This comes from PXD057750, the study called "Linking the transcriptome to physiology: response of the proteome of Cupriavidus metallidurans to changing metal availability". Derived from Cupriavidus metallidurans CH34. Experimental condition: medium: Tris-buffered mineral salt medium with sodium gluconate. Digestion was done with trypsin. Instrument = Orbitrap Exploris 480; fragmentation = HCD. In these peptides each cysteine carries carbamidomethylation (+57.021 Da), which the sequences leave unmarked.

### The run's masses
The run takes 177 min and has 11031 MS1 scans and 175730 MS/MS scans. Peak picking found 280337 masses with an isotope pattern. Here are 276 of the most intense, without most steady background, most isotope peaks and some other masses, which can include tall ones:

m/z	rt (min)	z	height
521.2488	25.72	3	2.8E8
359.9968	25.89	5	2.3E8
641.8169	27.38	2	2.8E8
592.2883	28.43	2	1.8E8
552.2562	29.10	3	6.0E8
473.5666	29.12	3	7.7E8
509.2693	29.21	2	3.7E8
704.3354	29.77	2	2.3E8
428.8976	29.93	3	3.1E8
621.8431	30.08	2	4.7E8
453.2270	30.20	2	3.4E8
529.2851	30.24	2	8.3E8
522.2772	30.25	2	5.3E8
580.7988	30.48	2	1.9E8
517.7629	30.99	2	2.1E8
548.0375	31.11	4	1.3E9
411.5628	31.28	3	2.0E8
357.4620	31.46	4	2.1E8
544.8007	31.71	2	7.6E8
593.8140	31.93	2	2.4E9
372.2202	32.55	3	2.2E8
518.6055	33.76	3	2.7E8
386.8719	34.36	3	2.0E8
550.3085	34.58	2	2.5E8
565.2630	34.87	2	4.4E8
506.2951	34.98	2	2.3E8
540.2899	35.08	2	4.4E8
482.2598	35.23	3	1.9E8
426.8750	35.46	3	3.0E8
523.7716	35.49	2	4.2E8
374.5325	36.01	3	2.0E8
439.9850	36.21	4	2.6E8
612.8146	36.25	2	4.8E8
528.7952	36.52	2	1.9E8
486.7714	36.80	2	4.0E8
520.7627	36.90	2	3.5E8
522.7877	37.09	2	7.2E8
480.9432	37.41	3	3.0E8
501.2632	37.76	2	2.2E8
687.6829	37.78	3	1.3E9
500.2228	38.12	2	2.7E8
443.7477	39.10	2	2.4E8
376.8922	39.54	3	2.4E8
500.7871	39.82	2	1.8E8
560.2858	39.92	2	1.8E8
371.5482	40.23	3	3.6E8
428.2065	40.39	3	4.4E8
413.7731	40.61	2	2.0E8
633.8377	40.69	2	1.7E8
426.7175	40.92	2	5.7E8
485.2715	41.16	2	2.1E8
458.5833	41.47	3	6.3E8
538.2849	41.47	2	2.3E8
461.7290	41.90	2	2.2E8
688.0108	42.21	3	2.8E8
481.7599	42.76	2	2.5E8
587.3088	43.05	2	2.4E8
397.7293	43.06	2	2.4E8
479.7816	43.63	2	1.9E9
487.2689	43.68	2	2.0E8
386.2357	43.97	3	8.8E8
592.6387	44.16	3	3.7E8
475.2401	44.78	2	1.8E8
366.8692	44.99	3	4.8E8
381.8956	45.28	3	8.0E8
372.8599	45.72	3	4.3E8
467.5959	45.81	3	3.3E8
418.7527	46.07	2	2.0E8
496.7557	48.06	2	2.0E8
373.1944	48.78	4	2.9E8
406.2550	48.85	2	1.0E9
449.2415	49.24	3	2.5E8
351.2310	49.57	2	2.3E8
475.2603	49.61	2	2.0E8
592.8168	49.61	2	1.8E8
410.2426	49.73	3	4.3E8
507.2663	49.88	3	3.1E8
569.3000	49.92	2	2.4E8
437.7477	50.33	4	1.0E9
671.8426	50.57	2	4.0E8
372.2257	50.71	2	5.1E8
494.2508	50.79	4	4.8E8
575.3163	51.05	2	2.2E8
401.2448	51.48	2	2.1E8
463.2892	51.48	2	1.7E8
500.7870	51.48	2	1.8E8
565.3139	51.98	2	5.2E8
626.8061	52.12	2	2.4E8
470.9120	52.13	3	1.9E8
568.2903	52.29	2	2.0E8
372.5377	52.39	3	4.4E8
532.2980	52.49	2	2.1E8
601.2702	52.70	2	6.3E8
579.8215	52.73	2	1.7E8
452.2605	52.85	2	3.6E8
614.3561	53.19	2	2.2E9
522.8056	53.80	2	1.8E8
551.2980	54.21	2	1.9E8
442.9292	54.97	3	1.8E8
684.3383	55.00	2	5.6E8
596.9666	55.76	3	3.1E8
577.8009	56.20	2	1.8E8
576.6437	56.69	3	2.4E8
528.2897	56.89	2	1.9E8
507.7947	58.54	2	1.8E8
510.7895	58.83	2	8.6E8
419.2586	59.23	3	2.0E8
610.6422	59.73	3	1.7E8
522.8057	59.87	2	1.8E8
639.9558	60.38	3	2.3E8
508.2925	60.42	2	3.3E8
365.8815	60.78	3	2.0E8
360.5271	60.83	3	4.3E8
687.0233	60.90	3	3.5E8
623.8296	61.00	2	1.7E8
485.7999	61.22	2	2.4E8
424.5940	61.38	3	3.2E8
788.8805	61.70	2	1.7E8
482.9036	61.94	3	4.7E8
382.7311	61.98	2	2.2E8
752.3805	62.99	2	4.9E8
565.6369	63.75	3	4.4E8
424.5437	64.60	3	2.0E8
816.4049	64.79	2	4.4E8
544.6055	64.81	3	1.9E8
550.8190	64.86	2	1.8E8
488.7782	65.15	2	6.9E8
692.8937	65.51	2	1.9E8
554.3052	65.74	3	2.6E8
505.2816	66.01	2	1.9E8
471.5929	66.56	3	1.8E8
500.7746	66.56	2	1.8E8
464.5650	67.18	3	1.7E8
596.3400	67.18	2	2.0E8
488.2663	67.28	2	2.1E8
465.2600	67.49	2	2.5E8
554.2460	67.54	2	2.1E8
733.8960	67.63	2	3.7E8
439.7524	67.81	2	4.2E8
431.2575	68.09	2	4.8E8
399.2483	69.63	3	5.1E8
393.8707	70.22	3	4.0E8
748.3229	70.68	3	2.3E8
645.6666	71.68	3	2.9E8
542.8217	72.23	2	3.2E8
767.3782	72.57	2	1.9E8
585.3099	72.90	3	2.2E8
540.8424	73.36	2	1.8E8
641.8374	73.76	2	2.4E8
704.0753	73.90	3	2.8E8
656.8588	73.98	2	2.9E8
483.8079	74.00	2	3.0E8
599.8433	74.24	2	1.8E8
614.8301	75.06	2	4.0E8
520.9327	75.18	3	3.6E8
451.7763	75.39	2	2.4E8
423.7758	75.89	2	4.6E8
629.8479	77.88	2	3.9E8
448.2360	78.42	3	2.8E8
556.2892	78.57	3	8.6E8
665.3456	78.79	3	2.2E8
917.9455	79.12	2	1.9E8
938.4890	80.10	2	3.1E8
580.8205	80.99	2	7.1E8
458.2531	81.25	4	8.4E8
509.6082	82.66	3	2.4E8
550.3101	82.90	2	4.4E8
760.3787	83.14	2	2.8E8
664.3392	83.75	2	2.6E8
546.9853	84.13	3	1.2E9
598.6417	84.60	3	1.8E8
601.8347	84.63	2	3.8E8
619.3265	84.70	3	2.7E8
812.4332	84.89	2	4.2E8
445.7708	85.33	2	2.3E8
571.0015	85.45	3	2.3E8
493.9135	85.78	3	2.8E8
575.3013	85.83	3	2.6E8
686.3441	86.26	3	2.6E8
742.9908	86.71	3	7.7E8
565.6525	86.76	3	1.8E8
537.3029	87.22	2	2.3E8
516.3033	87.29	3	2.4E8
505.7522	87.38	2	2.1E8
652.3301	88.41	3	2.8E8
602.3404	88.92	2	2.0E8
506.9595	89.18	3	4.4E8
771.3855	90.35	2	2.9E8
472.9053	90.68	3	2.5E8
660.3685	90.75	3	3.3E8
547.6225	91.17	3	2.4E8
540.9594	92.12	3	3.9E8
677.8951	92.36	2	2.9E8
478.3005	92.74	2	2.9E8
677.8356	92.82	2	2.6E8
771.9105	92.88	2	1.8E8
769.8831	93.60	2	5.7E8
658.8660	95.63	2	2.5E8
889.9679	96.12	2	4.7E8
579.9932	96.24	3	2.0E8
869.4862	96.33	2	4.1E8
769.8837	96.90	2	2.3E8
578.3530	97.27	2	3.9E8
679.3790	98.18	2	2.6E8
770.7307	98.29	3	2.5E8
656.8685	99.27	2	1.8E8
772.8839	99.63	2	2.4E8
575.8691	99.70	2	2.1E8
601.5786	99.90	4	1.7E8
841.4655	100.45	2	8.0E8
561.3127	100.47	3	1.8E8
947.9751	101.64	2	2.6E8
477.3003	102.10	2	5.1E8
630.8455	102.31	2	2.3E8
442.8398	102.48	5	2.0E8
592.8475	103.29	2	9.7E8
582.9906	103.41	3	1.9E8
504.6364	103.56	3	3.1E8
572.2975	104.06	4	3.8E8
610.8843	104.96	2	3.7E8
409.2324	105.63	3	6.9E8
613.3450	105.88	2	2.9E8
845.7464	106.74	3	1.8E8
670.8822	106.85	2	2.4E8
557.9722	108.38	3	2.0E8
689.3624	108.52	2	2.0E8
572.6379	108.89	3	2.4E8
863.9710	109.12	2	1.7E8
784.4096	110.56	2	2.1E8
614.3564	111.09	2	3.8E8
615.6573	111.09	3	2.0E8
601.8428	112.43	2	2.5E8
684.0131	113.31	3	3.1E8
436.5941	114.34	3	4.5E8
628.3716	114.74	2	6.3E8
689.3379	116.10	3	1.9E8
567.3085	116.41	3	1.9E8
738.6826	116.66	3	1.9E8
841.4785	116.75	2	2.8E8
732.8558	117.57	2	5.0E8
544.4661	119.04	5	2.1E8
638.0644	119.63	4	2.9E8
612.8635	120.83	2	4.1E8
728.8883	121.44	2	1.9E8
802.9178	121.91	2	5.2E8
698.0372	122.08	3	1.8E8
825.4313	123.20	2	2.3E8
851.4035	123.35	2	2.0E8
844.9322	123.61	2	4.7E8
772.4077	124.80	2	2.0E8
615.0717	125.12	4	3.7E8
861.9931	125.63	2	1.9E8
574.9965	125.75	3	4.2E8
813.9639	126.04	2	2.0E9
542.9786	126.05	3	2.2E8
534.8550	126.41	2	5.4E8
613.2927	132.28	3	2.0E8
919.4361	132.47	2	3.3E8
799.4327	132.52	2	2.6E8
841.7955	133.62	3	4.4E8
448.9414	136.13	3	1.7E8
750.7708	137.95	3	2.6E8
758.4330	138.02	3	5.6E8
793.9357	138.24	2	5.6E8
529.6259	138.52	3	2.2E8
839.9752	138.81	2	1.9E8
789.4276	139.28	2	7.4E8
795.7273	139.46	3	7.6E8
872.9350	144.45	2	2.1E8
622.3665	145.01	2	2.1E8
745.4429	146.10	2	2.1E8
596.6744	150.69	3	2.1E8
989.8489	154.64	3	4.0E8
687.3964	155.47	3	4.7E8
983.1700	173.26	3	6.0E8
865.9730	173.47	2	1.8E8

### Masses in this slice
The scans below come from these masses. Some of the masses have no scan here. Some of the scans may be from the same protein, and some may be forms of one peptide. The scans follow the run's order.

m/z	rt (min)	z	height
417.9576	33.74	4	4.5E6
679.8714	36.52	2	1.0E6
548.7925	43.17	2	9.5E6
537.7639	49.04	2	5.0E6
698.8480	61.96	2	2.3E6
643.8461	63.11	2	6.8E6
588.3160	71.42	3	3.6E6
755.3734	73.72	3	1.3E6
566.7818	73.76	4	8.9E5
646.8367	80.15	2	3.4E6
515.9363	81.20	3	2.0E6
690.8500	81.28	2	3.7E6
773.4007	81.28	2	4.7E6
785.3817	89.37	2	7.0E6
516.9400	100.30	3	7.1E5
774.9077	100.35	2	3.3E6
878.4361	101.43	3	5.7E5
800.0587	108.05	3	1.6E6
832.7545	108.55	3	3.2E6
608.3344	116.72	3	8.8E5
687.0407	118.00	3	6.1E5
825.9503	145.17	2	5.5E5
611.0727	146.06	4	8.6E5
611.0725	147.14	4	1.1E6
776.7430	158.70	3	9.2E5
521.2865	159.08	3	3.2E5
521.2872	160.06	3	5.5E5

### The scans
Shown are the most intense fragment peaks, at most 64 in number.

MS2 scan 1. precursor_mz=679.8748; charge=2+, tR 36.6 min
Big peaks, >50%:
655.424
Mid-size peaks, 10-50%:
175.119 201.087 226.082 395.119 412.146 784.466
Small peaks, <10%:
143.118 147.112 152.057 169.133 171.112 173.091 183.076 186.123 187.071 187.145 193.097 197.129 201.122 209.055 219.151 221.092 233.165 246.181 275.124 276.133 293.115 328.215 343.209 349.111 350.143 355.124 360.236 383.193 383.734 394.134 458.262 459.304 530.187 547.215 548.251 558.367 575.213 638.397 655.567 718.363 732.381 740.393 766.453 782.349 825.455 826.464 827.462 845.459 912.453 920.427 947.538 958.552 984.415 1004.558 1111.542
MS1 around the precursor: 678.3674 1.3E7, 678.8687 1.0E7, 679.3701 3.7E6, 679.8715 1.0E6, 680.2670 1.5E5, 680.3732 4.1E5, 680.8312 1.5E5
Matches:
1) EAVTIIHHPDVK [0.90]
Protein: 3-methylmercaptopropionyl-CoA dehydrogenase (Rmet_0739, Q1LQF1)
Labelled peaks: b2 at 201.087; y4 at 458.262; y7-18 at 827.462; y2 at 246.181; a2 at 173.091; y6 at 732.381; b2-18 at 183.076; b4-18 at 383.193; y1 at 147.112; y7 at 845.459; y8 at 958.552

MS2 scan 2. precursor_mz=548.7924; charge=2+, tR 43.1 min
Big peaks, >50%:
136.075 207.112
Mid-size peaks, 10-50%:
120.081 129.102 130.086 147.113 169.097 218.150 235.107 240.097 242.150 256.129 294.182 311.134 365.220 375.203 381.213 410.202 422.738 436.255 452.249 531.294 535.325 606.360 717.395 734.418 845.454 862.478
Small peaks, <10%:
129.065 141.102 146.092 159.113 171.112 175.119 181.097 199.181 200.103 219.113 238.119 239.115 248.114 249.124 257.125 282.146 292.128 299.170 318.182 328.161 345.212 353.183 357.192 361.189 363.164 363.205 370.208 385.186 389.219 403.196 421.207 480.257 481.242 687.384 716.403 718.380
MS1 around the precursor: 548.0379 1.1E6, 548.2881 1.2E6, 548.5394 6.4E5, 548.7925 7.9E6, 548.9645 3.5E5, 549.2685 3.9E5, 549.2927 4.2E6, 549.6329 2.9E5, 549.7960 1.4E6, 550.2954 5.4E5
Matches:
1) AYQQAVAFAK [0.99]
Protein: 3-methylmercaptopropionyl-CoA dehydrogenase (Rmet_0739, Q1LQF1)
Labelled peaks: imm(Y) at 136.075; a2 at 207.112; y4 at 436.255; y1-18 at 129.102; y1 at 147.113; y6 at 606.360; y7 at 734.418; y2 at 218.150; y3 at 365.220; y8-17 at 845.454; b2 at 235.107; y5 at 535.325; imm(F) at 120.081; y7-17 at 717.395; y8 at 862.478; y1-17 at 130.086; internal AVA at 242.150; internal YQ at 292.128; internal QQ at 257.125; internal QA at 200.103; internal AV at 171.112; internal AF at 219.113; internal QAVA at 370.208; b3 at 363.164; internal QQA at 328.161; internal QAV at 299.170; internal VAF at 318.182; internal AVAF at 389.219

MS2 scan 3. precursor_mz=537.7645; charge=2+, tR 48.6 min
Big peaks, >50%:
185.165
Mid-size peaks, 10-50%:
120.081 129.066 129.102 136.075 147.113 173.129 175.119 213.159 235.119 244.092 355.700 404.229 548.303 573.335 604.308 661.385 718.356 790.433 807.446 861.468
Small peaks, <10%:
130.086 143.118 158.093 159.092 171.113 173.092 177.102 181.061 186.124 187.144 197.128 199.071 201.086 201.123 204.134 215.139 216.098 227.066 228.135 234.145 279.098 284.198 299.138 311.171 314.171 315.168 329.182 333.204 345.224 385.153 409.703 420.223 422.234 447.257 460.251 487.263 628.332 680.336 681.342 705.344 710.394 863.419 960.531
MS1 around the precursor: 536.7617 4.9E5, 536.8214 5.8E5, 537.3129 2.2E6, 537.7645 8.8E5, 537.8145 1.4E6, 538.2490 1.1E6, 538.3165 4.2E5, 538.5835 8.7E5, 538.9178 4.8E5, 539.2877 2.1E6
Matches:
1) AGDLNPSSWK [0.90]
Protein: 3-methylmercaptopropionyl-CoA dehydrogenase (Rmet_0739, Q1LQF1)
Labelled peaks: y5 at 604.308; b3 at 244.092; y1-18 at 129.102; y1 at 147.113; y6 at 718.356; b2 at 129.066; y1-17 at 130.086; a3 at 216.098; imm(W) at 159.092; y3 at 420.223
Probable second peptide in the scan: IVAELTNVSK, charge 2, m/z 537.31; its peaks: b2 at 213.159; y2 at 234.145; b3 at 284.198; y4 at 447.257; y5 at 548.303; y6 at 661.385; y7 at 790.433; y8 at 861.468; y9 at 960.531

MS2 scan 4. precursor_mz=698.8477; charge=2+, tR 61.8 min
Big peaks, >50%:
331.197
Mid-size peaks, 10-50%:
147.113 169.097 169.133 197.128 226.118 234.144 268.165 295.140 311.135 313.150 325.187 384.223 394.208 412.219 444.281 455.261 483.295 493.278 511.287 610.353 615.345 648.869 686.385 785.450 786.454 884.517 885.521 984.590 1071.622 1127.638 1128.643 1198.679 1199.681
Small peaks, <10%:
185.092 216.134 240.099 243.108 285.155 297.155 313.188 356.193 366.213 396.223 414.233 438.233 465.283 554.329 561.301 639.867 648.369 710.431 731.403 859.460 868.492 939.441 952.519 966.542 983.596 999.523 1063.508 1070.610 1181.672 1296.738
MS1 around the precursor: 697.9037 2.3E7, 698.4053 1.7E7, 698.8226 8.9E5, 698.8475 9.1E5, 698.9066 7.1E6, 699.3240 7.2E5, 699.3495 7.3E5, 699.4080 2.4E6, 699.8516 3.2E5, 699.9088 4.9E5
Matches:
1) FSVGM[+15.9949]QGIAVSER [0.90]
Protein: 3-methylmercaptopropionyl-CoA dehydrogenase (Rmet_0739, Q1LQF1)
Labelled peaks: y10-64 at 999.523; y7 at 731.403; y8 at 859.460; y10 at 1063.508; y5 at 561.301
Probable second peptide in the scan: VPAGSVVVAGNLPSK, charge 2, m/z 697.90; its peaks: y1 at 147.113; b2 at 197.128; y2 at 234.144; b3 at 268.165; b4 at 325.187; y3 at 331.197; b5 at 412.219; y4 at 444.281; b6 at 511.287; b7 at 610.353; y6 at 615.345; y7 at 686.385; y8 at 785.450; y9 at 884.517; y12 at 1127.638; y13 at 1198.679

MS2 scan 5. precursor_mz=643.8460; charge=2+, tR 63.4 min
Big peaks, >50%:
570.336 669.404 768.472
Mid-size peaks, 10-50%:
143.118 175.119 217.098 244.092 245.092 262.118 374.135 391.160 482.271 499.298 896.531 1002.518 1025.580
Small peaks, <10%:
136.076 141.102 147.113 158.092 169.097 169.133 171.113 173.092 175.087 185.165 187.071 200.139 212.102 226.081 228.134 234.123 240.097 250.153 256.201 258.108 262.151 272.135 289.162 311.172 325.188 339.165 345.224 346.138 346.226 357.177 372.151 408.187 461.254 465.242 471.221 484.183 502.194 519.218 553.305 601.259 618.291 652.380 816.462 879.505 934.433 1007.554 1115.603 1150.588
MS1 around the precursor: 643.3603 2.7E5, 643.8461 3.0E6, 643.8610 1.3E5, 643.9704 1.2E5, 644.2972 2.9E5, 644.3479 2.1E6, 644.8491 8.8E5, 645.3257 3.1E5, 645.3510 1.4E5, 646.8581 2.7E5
Matches:
1) FNEQVVAPLNR [0.99]
Protein: 3-methylmercaptopropionyl-CoA dehydrogenase (Rmet_0739, Q1LQF1)
Labelled peaks: y6 at 669.404; y5 at 570.336; y7 at 768.472; y4 at 499.298; b2 at 262.118; y8 at 896.531; y1 at 175.119; internal VA-28 at 143.118; b3 at 391.160; y9 at 1025.580; b2-17 at 245.092; y4-17 at 482.271; b3-17 at 374.135; internal NE at 244.092; internal NEQ at 372.151; internal EQ-18 at 240.097; a2 at 234.123; internal EQ at 258.108; b4 at 519.218; y5-17 at 553.305; y8-17 at 879.505; y2-17 at 272.135; b4-17 at 502.194; y9-18 at 1007.554; internal EQV-18 at 339.165; internal AP-28 at 141.102; y1-17 at 158.092; b5 at 618.291; b5-17 at 601.259; internal AP at 169.097; internal NEQV at 471.221; y2 at 289.162; internal PLN at 325.188; internal EQV at 357.177; internal QV at 228.134; internal VA at 171.113; internal QV-28 at 200.139; y6-17 at 652.380; internal NE-18 at 226.081

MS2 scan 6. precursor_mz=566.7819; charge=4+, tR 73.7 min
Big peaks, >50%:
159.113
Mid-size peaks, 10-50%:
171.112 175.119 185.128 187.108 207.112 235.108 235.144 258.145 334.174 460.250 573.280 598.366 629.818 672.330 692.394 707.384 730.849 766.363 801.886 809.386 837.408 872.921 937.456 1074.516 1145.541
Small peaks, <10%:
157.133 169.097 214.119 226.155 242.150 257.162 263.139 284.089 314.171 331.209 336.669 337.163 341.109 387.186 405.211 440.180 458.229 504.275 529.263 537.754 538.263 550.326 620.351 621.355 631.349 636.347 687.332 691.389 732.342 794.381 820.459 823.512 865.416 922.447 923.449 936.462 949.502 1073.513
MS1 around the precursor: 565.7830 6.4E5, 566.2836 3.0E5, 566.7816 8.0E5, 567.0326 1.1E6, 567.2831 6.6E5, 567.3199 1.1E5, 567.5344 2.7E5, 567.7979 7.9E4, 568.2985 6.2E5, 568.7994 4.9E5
Matches:
1) SVAYVAAAASDIAHQHPDEGVR [0.99]
Protein: 3-methylmercaptopropionyl-CoA dehydrogenase (Rmet_0739, Q1LQF1)
Labelled peaks: a2 at 159.113; b2 at 187.108; internal AY-28 at 207.112; y6 at 672.330; internal AY at 235.108; y7 at 809.386; y15^2+ at 801.886; b3 at 258.145; y16^2+ at 837.408; internal YV-28 at 235.144; y9 at 1074.516; y4 at 460.250; y1 at 175.119; y13^2+ at 730.849; y8 at 937.456; y17^2+ at 872.921; internal VA at 171.112; internal VAY at 334.174; y14^2+ at 766.363; y10^2+ at 573.280; internal IA at 185.128; y10 at 1145.541; y11^2+ at 629.818; internal YV at 263.139; internal AAA at 214.119; y9^2+ at 537.754; internal VAA at 242.150; internal IA-28 at 157.133; y3 at 331.209; y12^2+ at 687.332; y2-17 at 257.162; b2-18 at 169.097; internal AYVA at 405.211; internal ASDI at 387.186; y18^2+ at 922.447; internal AHQ at 337.163; y6^2+ at 336.669

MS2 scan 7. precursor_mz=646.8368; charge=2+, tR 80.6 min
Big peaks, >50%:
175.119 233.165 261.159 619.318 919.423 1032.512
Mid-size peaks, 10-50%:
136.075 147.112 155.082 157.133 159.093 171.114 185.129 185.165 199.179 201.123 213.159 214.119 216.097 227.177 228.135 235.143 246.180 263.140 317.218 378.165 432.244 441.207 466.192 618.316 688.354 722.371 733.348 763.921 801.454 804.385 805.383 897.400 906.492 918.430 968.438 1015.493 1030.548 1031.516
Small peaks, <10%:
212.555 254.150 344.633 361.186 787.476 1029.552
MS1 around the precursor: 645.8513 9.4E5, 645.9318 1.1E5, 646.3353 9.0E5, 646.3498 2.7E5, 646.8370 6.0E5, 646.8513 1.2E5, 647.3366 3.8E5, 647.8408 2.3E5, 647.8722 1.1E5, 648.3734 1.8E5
Matches:
1) FLLNADGSLGER with an M+1 precursor [0.99]
Protein: 3-methylmercaptopropionyl-CoA dehydrogenase (Rmet_0739, Q1LQF1)
Labelled peaks: a2 at 233.165; y10 isotope at 1032.512; b2 at 261.159; y6 isotope at 619.318; y1 at 175.119; y9 at 918.430; y6 at 618.316; y8 isotope at 805.383; y8 at 804.385; y7 at 733.348; y10 at 1031.516; y3 at 361.186

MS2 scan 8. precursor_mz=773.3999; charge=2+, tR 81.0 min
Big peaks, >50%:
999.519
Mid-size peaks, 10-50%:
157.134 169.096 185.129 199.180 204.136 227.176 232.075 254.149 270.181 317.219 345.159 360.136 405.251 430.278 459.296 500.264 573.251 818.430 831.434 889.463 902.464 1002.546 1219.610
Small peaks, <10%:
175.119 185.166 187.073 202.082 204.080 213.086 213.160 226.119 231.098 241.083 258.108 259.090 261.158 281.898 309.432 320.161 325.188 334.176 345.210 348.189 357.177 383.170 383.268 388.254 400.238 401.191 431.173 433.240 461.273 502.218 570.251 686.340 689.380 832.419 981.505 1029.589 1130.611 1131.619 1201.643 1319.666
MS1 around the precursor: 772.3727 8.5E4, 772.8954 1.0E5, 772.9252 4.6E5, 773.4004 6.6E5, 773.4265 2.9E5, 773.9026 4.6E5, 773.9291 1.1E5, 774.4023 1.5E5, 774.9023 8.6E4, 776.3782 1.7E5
Matches:
1) AICAQIAETEAALGK [0.99]
Protein: 3-methylmercaptopropionyl-CoA dehydrogenase (Rmet_0739, Q1LQF1)
Labelled peaks: y9 at 889.463; b3 at 345.159; y10 at 1002.546; a2 at 157.134; internal CAQ at 360.136; y3 at 317.219; y2 at 204.136; b2 at 185.129; y8 at 818.430; y5 at 459.296; y7 at 689.380; y12 at 1201.643; y4 at 388.254; y11 isotope at 1131.619; y11 at 1130.611
Probable second peptide in the scan: ILVGYPAGGTADLAAR, charge 2, m/z 772.93; its peaks: y1 at 175.119; b2 at 227.176; b4 at 383.268; y4 at 430.278; y9 at 831.434; y10 at 902.464; y11 at 999.519; y13 at 1219.610

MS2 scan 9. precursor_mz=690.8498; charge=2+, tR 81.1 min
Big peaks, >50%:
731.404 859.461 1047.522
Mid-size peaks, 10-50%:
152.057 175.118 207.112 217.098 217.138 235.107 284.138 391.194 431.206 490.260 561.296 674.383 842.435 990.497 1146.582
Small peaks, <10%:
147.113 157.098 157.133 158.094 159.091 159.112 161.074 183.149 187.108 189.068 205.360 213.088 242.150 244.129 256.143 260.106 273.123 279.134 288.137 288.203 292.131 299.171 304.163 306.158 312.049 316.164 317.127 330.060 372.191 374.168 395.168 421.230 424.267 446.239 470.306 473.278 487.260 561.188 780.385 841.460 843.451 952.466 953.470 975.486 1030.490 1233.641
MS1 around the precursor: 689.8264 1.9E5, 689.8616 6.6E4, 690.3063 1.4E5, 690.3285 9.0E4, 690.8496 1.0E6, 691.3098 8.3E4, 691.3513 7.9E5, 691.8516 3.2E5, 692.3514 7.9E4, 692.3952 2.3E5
Compared with scan 4, the neutral mass is about 16.00 Da lighter. The peaks in common include that scan's y5, y7 and y8. Shifted by that mass: that scan's y10 to 1047.522.
Matches:
1) FSVGMQGIAVSER [0.99]
Protein: 3-methylmercaptopropionyl-CoA dehydrogenase (Rmet_0739, Q1LQF1)
Labelled peaks: y10 at 1047.522; y7 at 731.404; y8 at 859.461; y5 at 561.296; b4 at 391.194; b2 at 235.107; y1 at 175.118; a2 at 207.112; y11 at 1146.582; y8-17 at 842.435; b10 at 990.497; b2-18 at 217.098; y6 at 674.383; y4 at 490.260; y12 at 1233.641; internal SVG at 244.129; b3-18 at 316.164; internal SV-28 at 159.112; internal GMQ at 317.127; y3-17 at 374.168; y10-17 at 1030.490; internal MQ at 260.106; internal QGI at 299.171; y1-17 at 158.094; internal GM at 189.068; y8-18 at 841.460; y8-18^2+ at 421.230; internal GIA at 242.150; internal SV at 187.108; internal VGM at 288.137; y2 at 304.163; internal VG at 157.098; internal GM-28 at 161.074

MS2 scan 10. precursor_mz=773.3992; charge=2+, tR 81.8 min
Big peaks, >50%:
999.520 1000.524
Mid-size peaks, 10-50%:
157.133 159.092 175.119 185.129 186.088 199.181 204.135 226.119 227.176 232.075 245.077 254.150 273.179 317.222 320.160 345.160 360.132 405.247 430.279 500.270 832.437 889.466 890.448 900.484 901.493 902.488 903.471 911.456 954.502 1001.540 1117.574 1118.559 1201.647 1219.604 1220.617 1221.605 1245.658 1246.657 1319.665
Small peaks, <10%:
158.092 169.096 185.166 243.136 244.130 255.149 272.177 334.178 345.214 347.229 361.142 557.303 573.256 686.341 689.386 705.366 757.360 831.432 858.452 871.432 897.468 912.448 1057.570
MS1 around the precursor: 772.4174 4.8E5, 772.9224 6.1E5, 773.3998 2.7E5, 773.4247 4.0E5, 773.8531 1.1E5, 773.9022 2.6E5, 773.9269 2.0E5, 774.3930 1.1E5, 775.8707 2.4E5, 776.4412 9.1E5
The same precursor as scan 8. Shared peaks include scan 8's b2, b3, y2, y3, y7, y9 and y12.
Matches:
1) AICAQIAETEAALGK [0.90]
Protein: 3-methylmercaptopropionyl-CoA dehydrogenase (Rmet_0739, Q1LQF1)
Labelled peaks: a2 at 157.133; y9 at 889.466; b3 at 345.160; y2 at 204.135; b2 at 185.129; y12 at 1201.647; y3 at 317.222; y7 at 689.386

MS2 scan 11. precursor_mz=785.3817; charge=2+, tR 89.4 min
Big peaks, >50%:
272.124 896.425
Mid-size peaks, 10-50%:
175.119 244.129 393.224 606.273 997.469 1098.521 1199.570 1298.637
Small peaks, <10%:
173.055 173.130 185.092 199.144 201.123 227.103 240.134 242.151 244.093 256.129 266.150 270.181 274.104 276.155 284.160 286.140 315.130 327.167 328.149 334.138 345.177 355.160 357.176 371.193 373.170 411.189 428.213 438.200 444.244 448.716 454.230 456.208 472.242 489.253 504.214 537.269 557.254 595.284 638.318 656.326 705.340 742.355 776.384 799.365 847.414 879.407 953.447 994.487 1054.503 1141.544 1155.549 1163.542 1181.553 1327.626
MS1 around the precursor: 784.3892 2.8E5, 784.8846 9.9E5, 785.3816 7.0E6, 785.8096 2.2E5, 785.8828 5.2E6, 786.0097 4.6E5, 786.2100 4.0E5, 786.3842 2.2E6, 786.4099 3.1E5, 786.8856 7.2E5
Matches:
1) DGVVTTTPGFSDAFR [0.99]
Protein: 3-methylmercaptopropionyl-CoA dehydrogenase (Rmet_0739, Q1LQF1)
Labelled peaks: y8 at 896.425; b3 at 272.124; y11 at 1199.570; y10 at 1098.521; y9 at 997.469; y3 at 393.224; a3 at 244.129; y12 at 1298.637; y1 at 175.119; b4 at 371.193; internal VT at 201.123; y8^2+ at 448.716; y7 at 799.365; b2 at 173.055; y8-17 at 879.407; y5 at 595.284; internal TTPG at 357.176; b5-18 at 454.230; y6 at 742.355; b5 at 472.242; internal SDA at 274.104; internal DAF at 334.138; y11-18 at 1181.553; internal TPG at 256.129; a5 at 444.244; internal VV at 199.144; b7-18 at 656.326; internal VT-28 at 173.130

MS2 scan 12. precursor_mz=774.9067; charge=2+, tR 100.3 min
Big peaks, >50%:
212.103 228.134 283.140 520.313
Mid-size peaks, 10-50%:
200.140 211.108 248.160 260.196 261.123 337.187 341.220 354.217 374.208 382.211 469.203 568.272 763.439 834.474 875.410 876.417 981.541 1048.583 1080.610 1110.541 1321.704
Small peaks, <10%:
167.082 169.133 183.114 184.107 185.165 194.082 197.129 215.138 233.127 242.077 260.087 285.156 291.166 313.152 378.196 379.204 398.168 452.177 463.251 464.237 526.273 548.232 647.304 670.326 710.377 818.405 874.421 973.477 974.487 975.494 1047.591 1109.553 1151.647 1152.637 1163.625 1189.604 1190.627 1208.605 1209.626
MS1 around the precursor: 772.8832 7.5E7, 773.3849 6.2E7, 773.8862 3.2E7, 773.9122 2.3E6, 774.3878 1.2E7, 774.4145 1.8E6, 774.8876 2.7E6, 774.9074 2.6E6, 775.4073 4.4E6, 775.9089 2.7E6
Matches:
1) ADPNAVFAGSVPYLK [0.99]
Protein: 3-methylmercaptopropionyl-CoA dehydrogenase (Rmet_0739, Q1LQF1)
Labelled peaks: y4 at 520.313; internal PNA at 283.140; y9 at 981.541; y2 at 260.196; y7 at 763.439; b5 at 469.203; internal PNAV at 382.211; y8 at 834.474; b6 at 568.272; y10 at 1080.610; internal PYL at 374.208; b4 at 398.168; y11 at 1151.647; b5-17 at 452.177; internal NAV at 285.156

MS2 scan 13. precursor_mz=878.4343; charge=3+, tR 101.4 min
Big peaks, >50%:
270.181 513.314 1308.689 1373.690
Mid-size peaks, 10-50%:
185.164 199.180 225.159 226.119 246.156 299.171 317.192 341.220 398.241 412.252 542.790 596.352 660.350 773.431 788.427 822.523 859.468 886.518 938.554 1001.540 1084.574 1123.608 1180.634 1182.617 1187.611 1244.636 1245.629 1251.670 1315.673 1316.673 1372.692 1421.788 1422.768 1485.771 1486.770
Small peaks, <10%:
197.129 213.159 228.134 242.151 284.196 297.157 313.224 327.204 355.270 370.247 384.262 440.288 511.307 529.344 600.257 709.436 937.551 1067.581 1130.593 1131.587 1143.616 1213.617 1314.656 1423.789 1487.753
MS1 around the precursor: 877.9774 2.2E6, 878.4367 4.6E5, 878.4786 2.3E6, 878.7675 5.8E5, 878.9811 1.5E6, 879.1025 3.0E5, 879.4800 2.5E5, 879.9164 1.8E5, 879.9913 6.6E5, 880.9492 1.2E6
Matches:
1) LISGEWTGTM[+15.9949]NLTEPQAGSDLAAVR [0.90]
Protein: 3-methylmercaptopropionyl-CoA dehydrogenase (Rmet_0739, Q1LQF1)
Labelled peaks: y11 at 1084.574; y9 at 859.468; y8 at 788.427; a2 at 199.180; y11^2+ at 542.790; y5 at 529.344; y13 at 1314.656; y12 at 1213.617
Probable second peptide in the scan: VAVIGAGGEDLLM[+15.9949]PVAAR, charge 2, m/z 877.98; its peaks: y2 at 246.156; b3 at 270.181; y3 at 317.192; b5 at 440.288; y5 at 513.314; y6 at 660.350; y7 at 773.431; y8 at 886.518; y9 at 1001.540; y10 at 1130.593; y11 at 1187.611; y12 at 1244.636; y13 at 1315.673; y14 at 1372.692; y15 at 1485.771

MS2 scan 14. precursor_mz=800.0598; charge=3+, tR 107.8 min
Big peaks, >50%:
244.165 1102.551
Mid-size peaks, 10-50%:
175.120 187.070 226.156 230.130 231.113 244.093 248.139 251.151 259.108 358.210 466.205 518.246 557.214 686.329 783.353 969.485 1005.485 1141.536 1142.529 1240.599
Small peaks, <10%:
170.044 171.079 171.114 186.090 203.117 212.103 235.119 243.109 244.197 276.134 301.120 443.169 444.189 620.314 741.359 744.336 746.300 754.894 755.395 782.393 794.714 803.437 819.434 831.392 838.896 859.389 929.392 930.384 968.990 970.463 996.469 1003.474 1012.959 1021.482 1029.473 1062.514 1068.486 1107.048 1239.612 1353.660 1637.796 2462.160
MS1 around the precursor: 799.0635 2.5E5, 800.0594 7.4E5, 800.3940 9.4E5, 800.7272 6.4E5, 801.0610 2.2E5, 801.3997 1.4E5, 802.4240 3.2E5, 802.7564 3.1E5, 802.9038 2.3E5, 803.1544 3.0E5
Matches:
1) QFGEGGWQGVLHPSDFGGQGLPK [0.90]
Protein: 3-methylmercaptopropionyl-CoA dehydrogenase (Rmet_0739, Q1LQF1)
Labelled peaks: y2 at 244.165; y11 at 1102.551; internal GE at 187.070; a2 at 248.139; b2-17 at 259.108; y2-18 at 226.156; internal GEG at 244.093; y19^2+ isotope at 969.485; y10 at 1005.485; b11-17 at 1142.529; b11-18 at 1141.536; internal LH at 251.151; y12 at 1239.612; b9-18 at 929.392; y19^2+ at 968.990; b20-17^2+ at 1012.959; y12^2+ at 620.314; y15^2+ isotope at 755.395; internal GGQ at 243.109; y15^2+ at 754.894; b9-17 at 930.384; b2 at 276.134; y8 at 803.437; internal HP at 235.119; b4-18 at 444.189

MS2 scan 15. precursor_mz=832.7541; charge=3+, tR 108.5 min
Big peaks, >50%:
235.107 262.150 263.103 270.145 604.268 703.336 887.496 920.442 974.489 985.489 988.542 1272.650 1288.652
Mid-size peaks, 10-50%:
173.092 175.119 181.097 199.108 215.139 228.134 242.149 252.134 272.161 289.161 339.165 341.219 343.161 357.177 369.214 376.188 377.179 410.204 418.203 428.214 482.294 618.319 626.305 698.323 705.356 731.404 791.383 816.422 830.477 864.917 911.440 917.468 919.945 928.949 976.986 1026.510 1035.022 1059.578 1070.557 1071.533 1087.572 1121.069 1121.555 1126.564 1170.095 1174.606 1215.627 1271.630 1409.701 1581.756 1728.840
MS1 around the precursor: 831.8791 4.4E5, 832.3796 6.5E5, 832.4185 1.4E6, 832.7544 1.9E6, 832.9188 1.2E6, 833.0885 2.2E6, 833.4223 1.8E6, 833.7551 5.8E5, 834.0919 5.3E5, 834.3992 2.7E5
Matches:
1) ASPTAVLQFGDHGGAIGTLVGEENR [0.99]
Protein: 3-methylmercaptopropionyl-CoA dehydrogenase (Rmet_0739, Q1LQF1)
Labelled peaks: y9 at 974.489; y5 at 604.268; y13 at 1272.650; y6 at 703.336; y19^2+ at 985.489; internal PTA at 270.145; y18-17^2+ at 920.442; internal PTA-18 at 252.134; internal PT at 199.108; internal VLQ at 341.219; internal PTAV at 369.214; y17^2+ at 864.917; internal PT-18 at 181.097; y10 at 1087.572; y1 at 175.119; y20^2+ at 1035.022; y7 at 816.422; y2 at 289.161; y22^2+ at 1121.069; y8 at 917.468; y12 at 1215.627; y16 at 1581.756; internal LQ at 242.149; b5-18 at 410.204; internal TAV at 272.161; y18-18^2+ at 919.945; y18^2+ at 928.949; y17 at 1728.840; y16^2+ at 791.383; y3 at 418.203; b4-18 at 339.165; b5 at 428.214; internal TL at 215.139; y19-17^2+ at 976.986; b4 at 357.177; y20-17^2+ at 1026.510; internal TA at 173.092; internal PTAVL at 482.294; a3 at 228.134
Probable second peptide in the scan: DFINDATGVIQIDSR, charge 2, m/z 832.42; its peaks: y2 at 262.150; b2 at 263.103; b3 at 376.188; y3 at 377.179; y5 at 618.319; y6 at 731.404; y7 at 830.477; y8 at 887.496; y9 at 988.542; y10 at 1059.578; y11 at 1174.606; y12 at 1288.652

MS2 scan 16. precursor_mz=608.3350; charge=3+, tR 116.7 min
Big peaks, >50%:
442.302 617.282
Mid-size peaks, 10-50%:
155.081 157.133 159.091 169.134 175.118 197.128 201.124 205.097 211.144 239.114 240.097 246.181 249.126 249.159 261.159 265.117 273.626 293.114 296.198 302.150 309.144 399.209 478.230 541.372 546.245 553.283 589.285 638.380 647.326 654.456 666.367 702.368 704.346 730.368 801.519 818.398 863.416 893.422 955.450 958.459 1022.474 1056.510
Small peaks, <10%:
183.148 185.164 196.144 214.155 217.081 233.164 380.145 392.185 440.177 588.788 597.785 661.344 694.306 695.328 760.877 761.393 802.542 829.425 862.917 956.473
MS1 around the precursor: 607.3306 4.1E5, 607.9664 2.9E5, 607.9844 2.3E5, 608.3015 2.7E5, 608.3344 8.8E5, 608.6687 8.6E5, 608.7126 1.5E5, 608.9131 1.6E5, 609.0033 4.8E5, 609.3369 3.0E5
Matches:
1) RQNM[+15.9949]ALYEFLVPVVK [0.99]
Protein: 3-methylmercaptopropionyl-CoA dehydrogenase (Rmet_0739, Q1LQF1)
Labelled peaks: y4 at 442.302; b5 at 617.282; b6 at 730.368; b4^2+ at 273.626; internal VP at 197.128; internal VP-28 at 169.134; y2 at 246.181; y5 at 541.372; internal VPV at 296.198; b4 at 546.245; b8 at 1022.474; a5 at 589.285; y7 at 801.519; internal YE at 293.114; y6 at 654.456; b7 at 893.422; a6 at 702.368; b3 at 399.209; b4-17^2+ at 265.117; internal FL at 261.159; b5^2+ at 309.144; b6-64 at 666.367; b5-64 at 553.283; internal YEF at 440.177; internal FL-28 at 233.164; y13-17^2+ at 761.393; b7-64 at 829.425

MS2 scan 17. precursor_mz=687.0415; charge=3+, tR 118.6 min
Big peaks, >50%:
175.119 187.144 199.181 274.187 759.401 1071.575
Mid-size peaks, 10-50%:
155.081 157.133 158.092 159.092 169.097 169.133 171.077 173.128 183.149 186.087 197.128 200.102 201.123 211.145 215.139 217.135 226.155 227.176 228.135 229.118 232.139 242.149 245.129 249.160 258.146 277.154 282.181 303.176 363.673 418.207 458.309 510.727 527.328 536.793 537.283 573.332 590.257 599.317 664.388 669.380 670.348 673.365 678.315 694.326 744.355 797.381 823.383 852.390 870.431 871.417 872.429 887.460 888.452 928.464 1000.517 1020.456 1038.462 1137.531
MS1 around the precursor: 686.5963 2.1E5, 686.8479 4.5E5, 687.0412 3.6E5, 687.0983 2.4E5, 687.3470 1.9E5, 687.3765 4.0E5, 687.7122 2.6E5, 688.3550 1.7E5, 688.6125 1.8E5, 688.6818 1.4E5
Matches:
1) ILPIYEGTTAIQAN[+0.9840]DLIGR [0.90]
Protein: 3-methylmercaptopropionyl-CoA dehydrogenase (Rmet_0739, Q1LQF1)
Labelled peaks: y1 at 175.119; a2 at 199.181; y7 at 759.401; y10 at 1071.575; y5 at 573.332; y6-18 at 670.348; y8 at 887.460; y8-17 at 870.431; b2 at 227.176; y2 at 232.139; y4 at 458.309; y1-17 at 158.092

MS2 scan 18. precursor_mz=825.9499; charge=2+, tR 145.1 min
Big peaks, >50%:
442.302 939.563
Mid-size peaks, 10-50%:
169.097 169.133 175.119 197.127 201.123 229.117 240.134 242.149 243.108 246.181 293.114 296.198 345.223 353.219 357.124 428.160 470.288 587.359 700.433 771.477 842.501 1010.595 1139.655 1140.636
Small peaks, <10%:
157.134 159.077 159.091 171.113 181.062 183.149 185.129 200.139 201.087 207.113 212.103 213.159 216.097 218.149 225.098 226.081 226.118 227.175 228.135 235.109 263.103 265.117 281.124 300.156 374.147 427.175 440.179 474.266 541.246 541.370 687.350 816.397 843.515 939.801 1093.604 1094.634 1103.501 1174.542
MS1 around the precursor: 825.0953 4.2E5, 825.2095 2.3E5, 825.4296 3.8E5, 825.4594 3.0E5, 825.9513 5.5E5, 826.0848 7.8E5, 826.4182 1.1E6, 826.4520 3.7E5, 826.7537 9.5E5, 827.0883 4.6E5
Against scan 16, this peptide measures about 172.10 Da lighter. Recurring here: that scan's y2, y4 and y5. Shifted by that mass: that scan's b4 to 374.147 (b3 here).
Matches:
1) QNMALYEFLVPVVK [0.90]
Protein: 3-methylmercaptopropionyl-CoA dehydrogenase (Rmet_0739, Q1LQF1)
Labelled peaks: y4 at 442.302; b3-17 at 357.124; b4-17 at 428.160; b2 at 243.108; y2 at 246.181; internal VPV at 296.198; b2-18 at 225.098; b4-18 at 427.175; y5 at 541.370; b2-17 at 226.081; b3 at 374.147; b5-17 at 541.246; internal YEF at 440.179
Probable second peptide in the scan: AGLMSQVESAEAYEAPAALIEGLR, charge 3, m/z 826.08; its peaks: y1 at 175.119; b3 at 242.149; y3 at 345.223; y4 at 474.266; b7 at 687.350; y6 at 700.433; y9 at 939.563; y10 at 1010.595; b11 at 1103.501; b12 at 1174.542

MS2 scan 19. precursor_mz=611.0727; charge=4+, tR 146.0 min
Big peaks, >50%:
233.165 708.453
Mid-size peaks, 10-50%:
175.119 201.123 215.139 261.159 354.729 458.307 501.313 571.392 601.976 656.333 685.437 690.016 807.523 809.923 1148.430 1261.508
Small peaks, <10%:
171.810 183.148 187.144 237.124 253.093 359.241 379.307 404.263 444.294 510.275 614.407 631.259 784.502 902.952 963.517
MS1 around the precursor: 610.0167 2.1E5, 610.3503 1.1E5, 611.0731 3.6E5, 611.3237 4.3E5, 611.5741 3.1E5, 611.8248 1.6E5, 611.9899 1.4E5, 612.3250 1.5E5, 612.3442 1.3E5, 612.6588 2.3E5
Matches:
1) IFITYGEHDMAENIVHLVLAR [0.99]
Protein: 3-methylmercaptopropionyl-CoA dehydrogenase (Rmet_0739, Q1LQF1)
Labelled peaks: a2 at 233.165; y6 at 708.453; b2 at 261.159; y5 at 571.392; y7 at 807.523; y6^2+ at 354.729; y4 at 458.307; y1 at 175.119; y17^3+ at 656.333; y18^3+ at 690.016; internal IT at 215.139; y16^3+ at 601.976; internal IT-28 at 187.144; y3 at 359.241; internal HD at 253.093; y7^2+ at 404.263

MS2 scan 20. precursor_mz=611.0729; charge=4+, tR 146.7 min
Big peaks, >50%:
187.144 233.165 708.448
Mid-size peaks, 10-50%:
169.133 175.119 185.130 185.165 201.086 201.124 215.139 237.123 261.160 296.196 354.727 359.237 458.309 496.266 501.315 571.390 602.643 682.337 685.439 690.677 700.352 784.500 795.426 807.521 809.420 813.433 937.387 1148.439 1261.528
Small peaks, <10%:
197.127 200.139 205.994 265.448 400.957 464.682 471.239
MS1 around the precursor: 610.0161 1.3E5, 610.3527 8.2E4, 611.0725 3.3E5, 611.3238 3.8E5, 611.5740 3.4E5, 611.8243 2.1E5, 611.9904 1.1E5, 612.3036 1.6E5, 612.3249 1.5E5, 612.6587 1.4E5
Same precursor as scan 19. The peaks in common include that scan's b2, y1, y3, y4, y5, y6, y6^2+ and y7.
Matches:
1) IFITYGEHDMAENIVHLVLAR [0.90]
Protein: 3-methylmercaptopropionyl-CoA dehydrogenase (Rmet_0739, Q1LQF1)
Labelled peaks: a2 at 233.165; internal IT-28 at 187.144; y6 at 708.448; b2 at 261.160; y5 at 571.390; y1 at 175.119; y7 at 807.521; y6^2+ at 354.727; internal IT at 215.139; y4 at 458.309; y14^2+ at 809.420; y3 at 359.237; internal AE at 201.086; internal LA at 185.130; internal IT-18 at 197.127

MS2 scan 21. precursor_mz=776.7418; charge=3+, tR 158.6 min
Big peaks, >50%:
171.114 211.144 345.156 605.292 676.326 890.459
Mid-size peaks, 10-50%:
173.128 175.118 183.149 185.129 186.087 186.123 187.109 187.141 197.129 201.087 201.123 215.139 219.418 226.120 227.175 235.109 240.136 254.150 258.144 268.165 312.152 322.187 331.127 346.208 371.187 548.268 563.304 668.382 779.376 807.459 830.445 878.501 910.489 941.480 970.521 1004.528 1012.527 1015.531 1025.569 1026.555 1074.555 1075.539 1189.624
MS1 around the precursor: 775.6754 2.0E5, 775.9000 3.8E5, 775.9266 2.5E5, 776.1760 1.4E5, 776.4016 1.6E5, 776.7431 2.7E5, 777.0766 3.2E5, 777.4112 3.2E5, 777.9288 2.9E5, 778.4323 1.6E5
Matches:
1) ALCPLLTDGAIEALLTAGSDAQK [0.90]
Protein: 3-methylmercaptopropionyl-CoA dehydrogenase (Rmet_0739, Q1LQF1)
Labelled peaks: y6 at 605.292; y9 at 890.459; y7 at 676.326; b3 at 345.156; b2 at 185.129; b10 at 1012.527; b6 at 668.382; y5 at 548.268; b9 at 941.480; internal AGSD at 331.127; y2-17 at 258.144; y3 at 346.208

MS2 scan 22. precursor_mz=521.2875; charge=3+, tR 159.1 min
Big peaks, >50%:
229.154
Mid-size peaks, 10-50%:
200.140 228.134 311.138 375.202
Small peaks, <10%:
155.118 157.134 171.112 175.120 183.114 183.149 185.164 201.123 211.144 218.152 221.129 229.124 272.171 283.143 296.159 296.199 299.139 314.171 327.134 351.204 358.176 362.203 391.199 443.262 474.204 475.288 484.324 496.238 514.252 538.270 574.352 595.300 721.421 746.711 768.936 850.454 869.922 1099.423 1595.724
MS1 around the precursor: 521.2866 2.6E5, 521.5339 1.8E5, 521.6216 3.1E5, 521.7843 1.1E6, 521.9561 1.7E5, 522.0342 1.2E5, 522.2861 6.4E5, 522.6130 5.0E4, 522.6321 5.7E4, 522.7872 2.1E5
Matches:
1) EALEAVVEFVIGSAK [0.99]
Protein: 3-methylmercaptopropionyl-CoA dehydrogenase (Rmet_0739, Q1LQF1)
Labelled peaks: y2-18 at 200.140; y5 at 475.288; y4 at 362.203; y6 at 574.352; y2-17 at 201.123; y7 at 721.421; y2 at 218.152; b3 at 314.171; b5 at 514.252; b3-18 at 296.159; b5-18 at 496.238; y8 at 850.454; b6-18 at 595.300

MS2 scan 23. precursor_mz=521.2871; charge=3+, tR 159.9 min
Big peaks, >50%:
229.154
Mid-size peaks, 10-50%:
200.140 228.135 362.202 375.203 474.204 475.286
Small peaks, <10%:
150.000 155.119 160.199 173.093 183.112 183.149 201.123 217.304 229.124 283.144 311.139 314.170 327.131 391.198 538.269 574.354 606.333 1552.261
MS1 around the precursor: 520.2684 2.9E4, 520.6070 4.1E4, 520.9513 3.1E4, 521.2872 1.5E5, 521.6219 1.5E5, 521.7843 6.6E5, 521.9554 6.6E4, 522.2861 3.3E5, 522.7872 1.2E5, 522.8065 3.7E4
The same precursor as scan 22. The peaks in common include that scan's b3, y4, y5 and y6.
Matches:
1) EALEAVVEFVIGSAK [0.90]
Protein: 3-methylmercaptopropionyl-CoA dehydrogenase (Rmet_0739, Q1LQF1)
Labelled peaks: y2-18 at 200.140; y4 at 362.202; y5 at 475.286; y2-17 at 201.123; y6 at 574.354; b3 at 314.170; a2 at 173.093

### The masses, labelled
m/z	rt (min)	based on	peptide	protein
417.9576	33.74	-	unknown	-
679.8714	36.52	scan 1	EAVTIIHHPDVK	3-methylmercaptopropionyl-CoA dehydrogenase (Q1LQF1)
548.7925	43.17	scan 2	AYQQAVAFAK	3-methylmercaptopropionyl-CoA dehydrogenase (Q1LQF1)
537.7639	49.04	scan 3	AGDLNPSSWK	3-methylmercaptopropionyl-CoA dehydrogenase (Q1LQF1)
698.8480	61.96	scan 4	FSVGM[+15.9949]QGIAVSER	3-methylmercaptopropionyl-CoA dehydrogenase (Q1LQF1)
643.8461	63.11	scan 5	FNEQVVAPLNR	3-methylmercaptopropionyl-CoA dehydrogenase (Q1LQF1)
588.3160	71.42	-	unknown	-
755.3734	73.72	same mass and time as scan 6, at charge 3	SVAYVAAAASDIAHQHPDEGVR	3-methylmercaptopropionyl-CoA dehydrogenase (Q1LQF1)
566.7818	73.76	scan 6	SVAYVAAAASDIAHQHPDEGVR	3-methylmercaptopropionyl-CoA dehydrogenase (Q1LQF1)
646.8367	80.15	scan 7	FLLNADGSLGER with an M+1 precursor	3-methylmercaptopropionyl-CoA dehydrogenase (Q1LQF1)
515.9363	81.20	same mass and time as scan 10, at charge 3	AICAQIAETEAALGK	3-methylmercaptopropionyl-CoA dehydrogenase (Q1LQF1)
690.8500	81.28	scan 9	FSVGMQGIAVSER	3-methylmercaptopropionyl-CoA dehydrogenase (Q1LQF1)
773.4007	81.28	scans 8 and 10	AICAQIAETEAALGK	3-methylmercaptopropionyl-CoA dehydrogenase (Q1LQF1)
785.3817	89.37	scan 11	DGVVTTTPGFSDAFR	3-methylmercaptopropionyl-CoA dehydrogenase (Q1LQF1)
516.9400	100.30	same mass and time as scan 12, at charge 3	ADPNAVFAGSVPYLK	3-methylmercaptopropionyl-CoA dehydrogenase (Q1LQF1)
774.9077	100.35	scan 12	ADPNAVFAGSVPYLK	3-methylmercaptopropionyl-CoA dehydrogenase (Q1LQF1)
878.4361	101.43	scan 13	LISGEWTGTM[+15.9949]NLTEPQAGSDLAAVR	3-methylmercaptopropionyl-CoA dehydrogenase (Q1LQF1)
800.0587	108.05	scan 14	QFGEGGWQGVLHPSDFGGQGLPK	3-methylmercaptopropionyl-CoA dehydrogenase (Q1LQF1)
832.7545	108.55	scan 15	ASPTAVLQFGDHGGAIGTLVGEENR	3-methylmercaptopropionyl-CoA dehydrogenase (Q1LQF1)
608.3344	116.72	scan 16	RQNM[+15.9949]ALYEFLVPVVK	3-methylmercaptopropionyl-CoA dehydrogenase (Q1LQF1)
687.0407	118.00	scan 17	ILPIYEGTTAIQAN[+0.9840]DLIGR	3-methylmercaptopropionyl-CoA dehydrogenase (Q1LQF1)
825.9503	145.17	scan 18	QNMALYEFLVPVVK	3-methylmercaptopropionyl-CoA dehydrogenase (Q1LQF1)
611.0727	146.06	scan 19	IFITYGEHDMAENIVHLVLAR	3-methylmercaptopropionyl-CoA dehydrogenase (Q1LQF1)
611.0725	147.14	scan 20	IFITYGEHDMAENIVHLVLAR	3-methylmercaptopropionyl-CoA dehydrogenase (Q1LQF1)
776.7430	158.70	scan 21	ALCPLLTDGAIEALLTAGSDAQK	3-methylmercaptopropionyl-CoA dehydrogenase (Q1LQF1)
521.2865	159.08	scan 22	EALEAVVEFVIGSAK	3-methylmercaptopropionyl-CoA dehydrogenase (Q1LQF1)
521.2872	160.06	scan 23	EALEAVVEFVIGSAK	3-methylmercaptopropionyl-CoA dehydrogenase (Q1LQF1)

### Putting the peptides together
- Scans 1, 2, 3, 4, 5, 6, 7, 8, 9, 10, 11, 12, 13, 14, 15, 16, 17, 18, 19, 20, 21, 22 and 23: 19 peptides of 3-methylmercaptopropionyl-CoA dehydrogenase (Rmet_0739, Q1LQF1). These scans cover residues 47-105, 123-145, 152-176, 194-214, 233-244, 260-284, 298-320, 334-345, 360-396, 434-452, 464-478 and 496-525 of its 594 residues.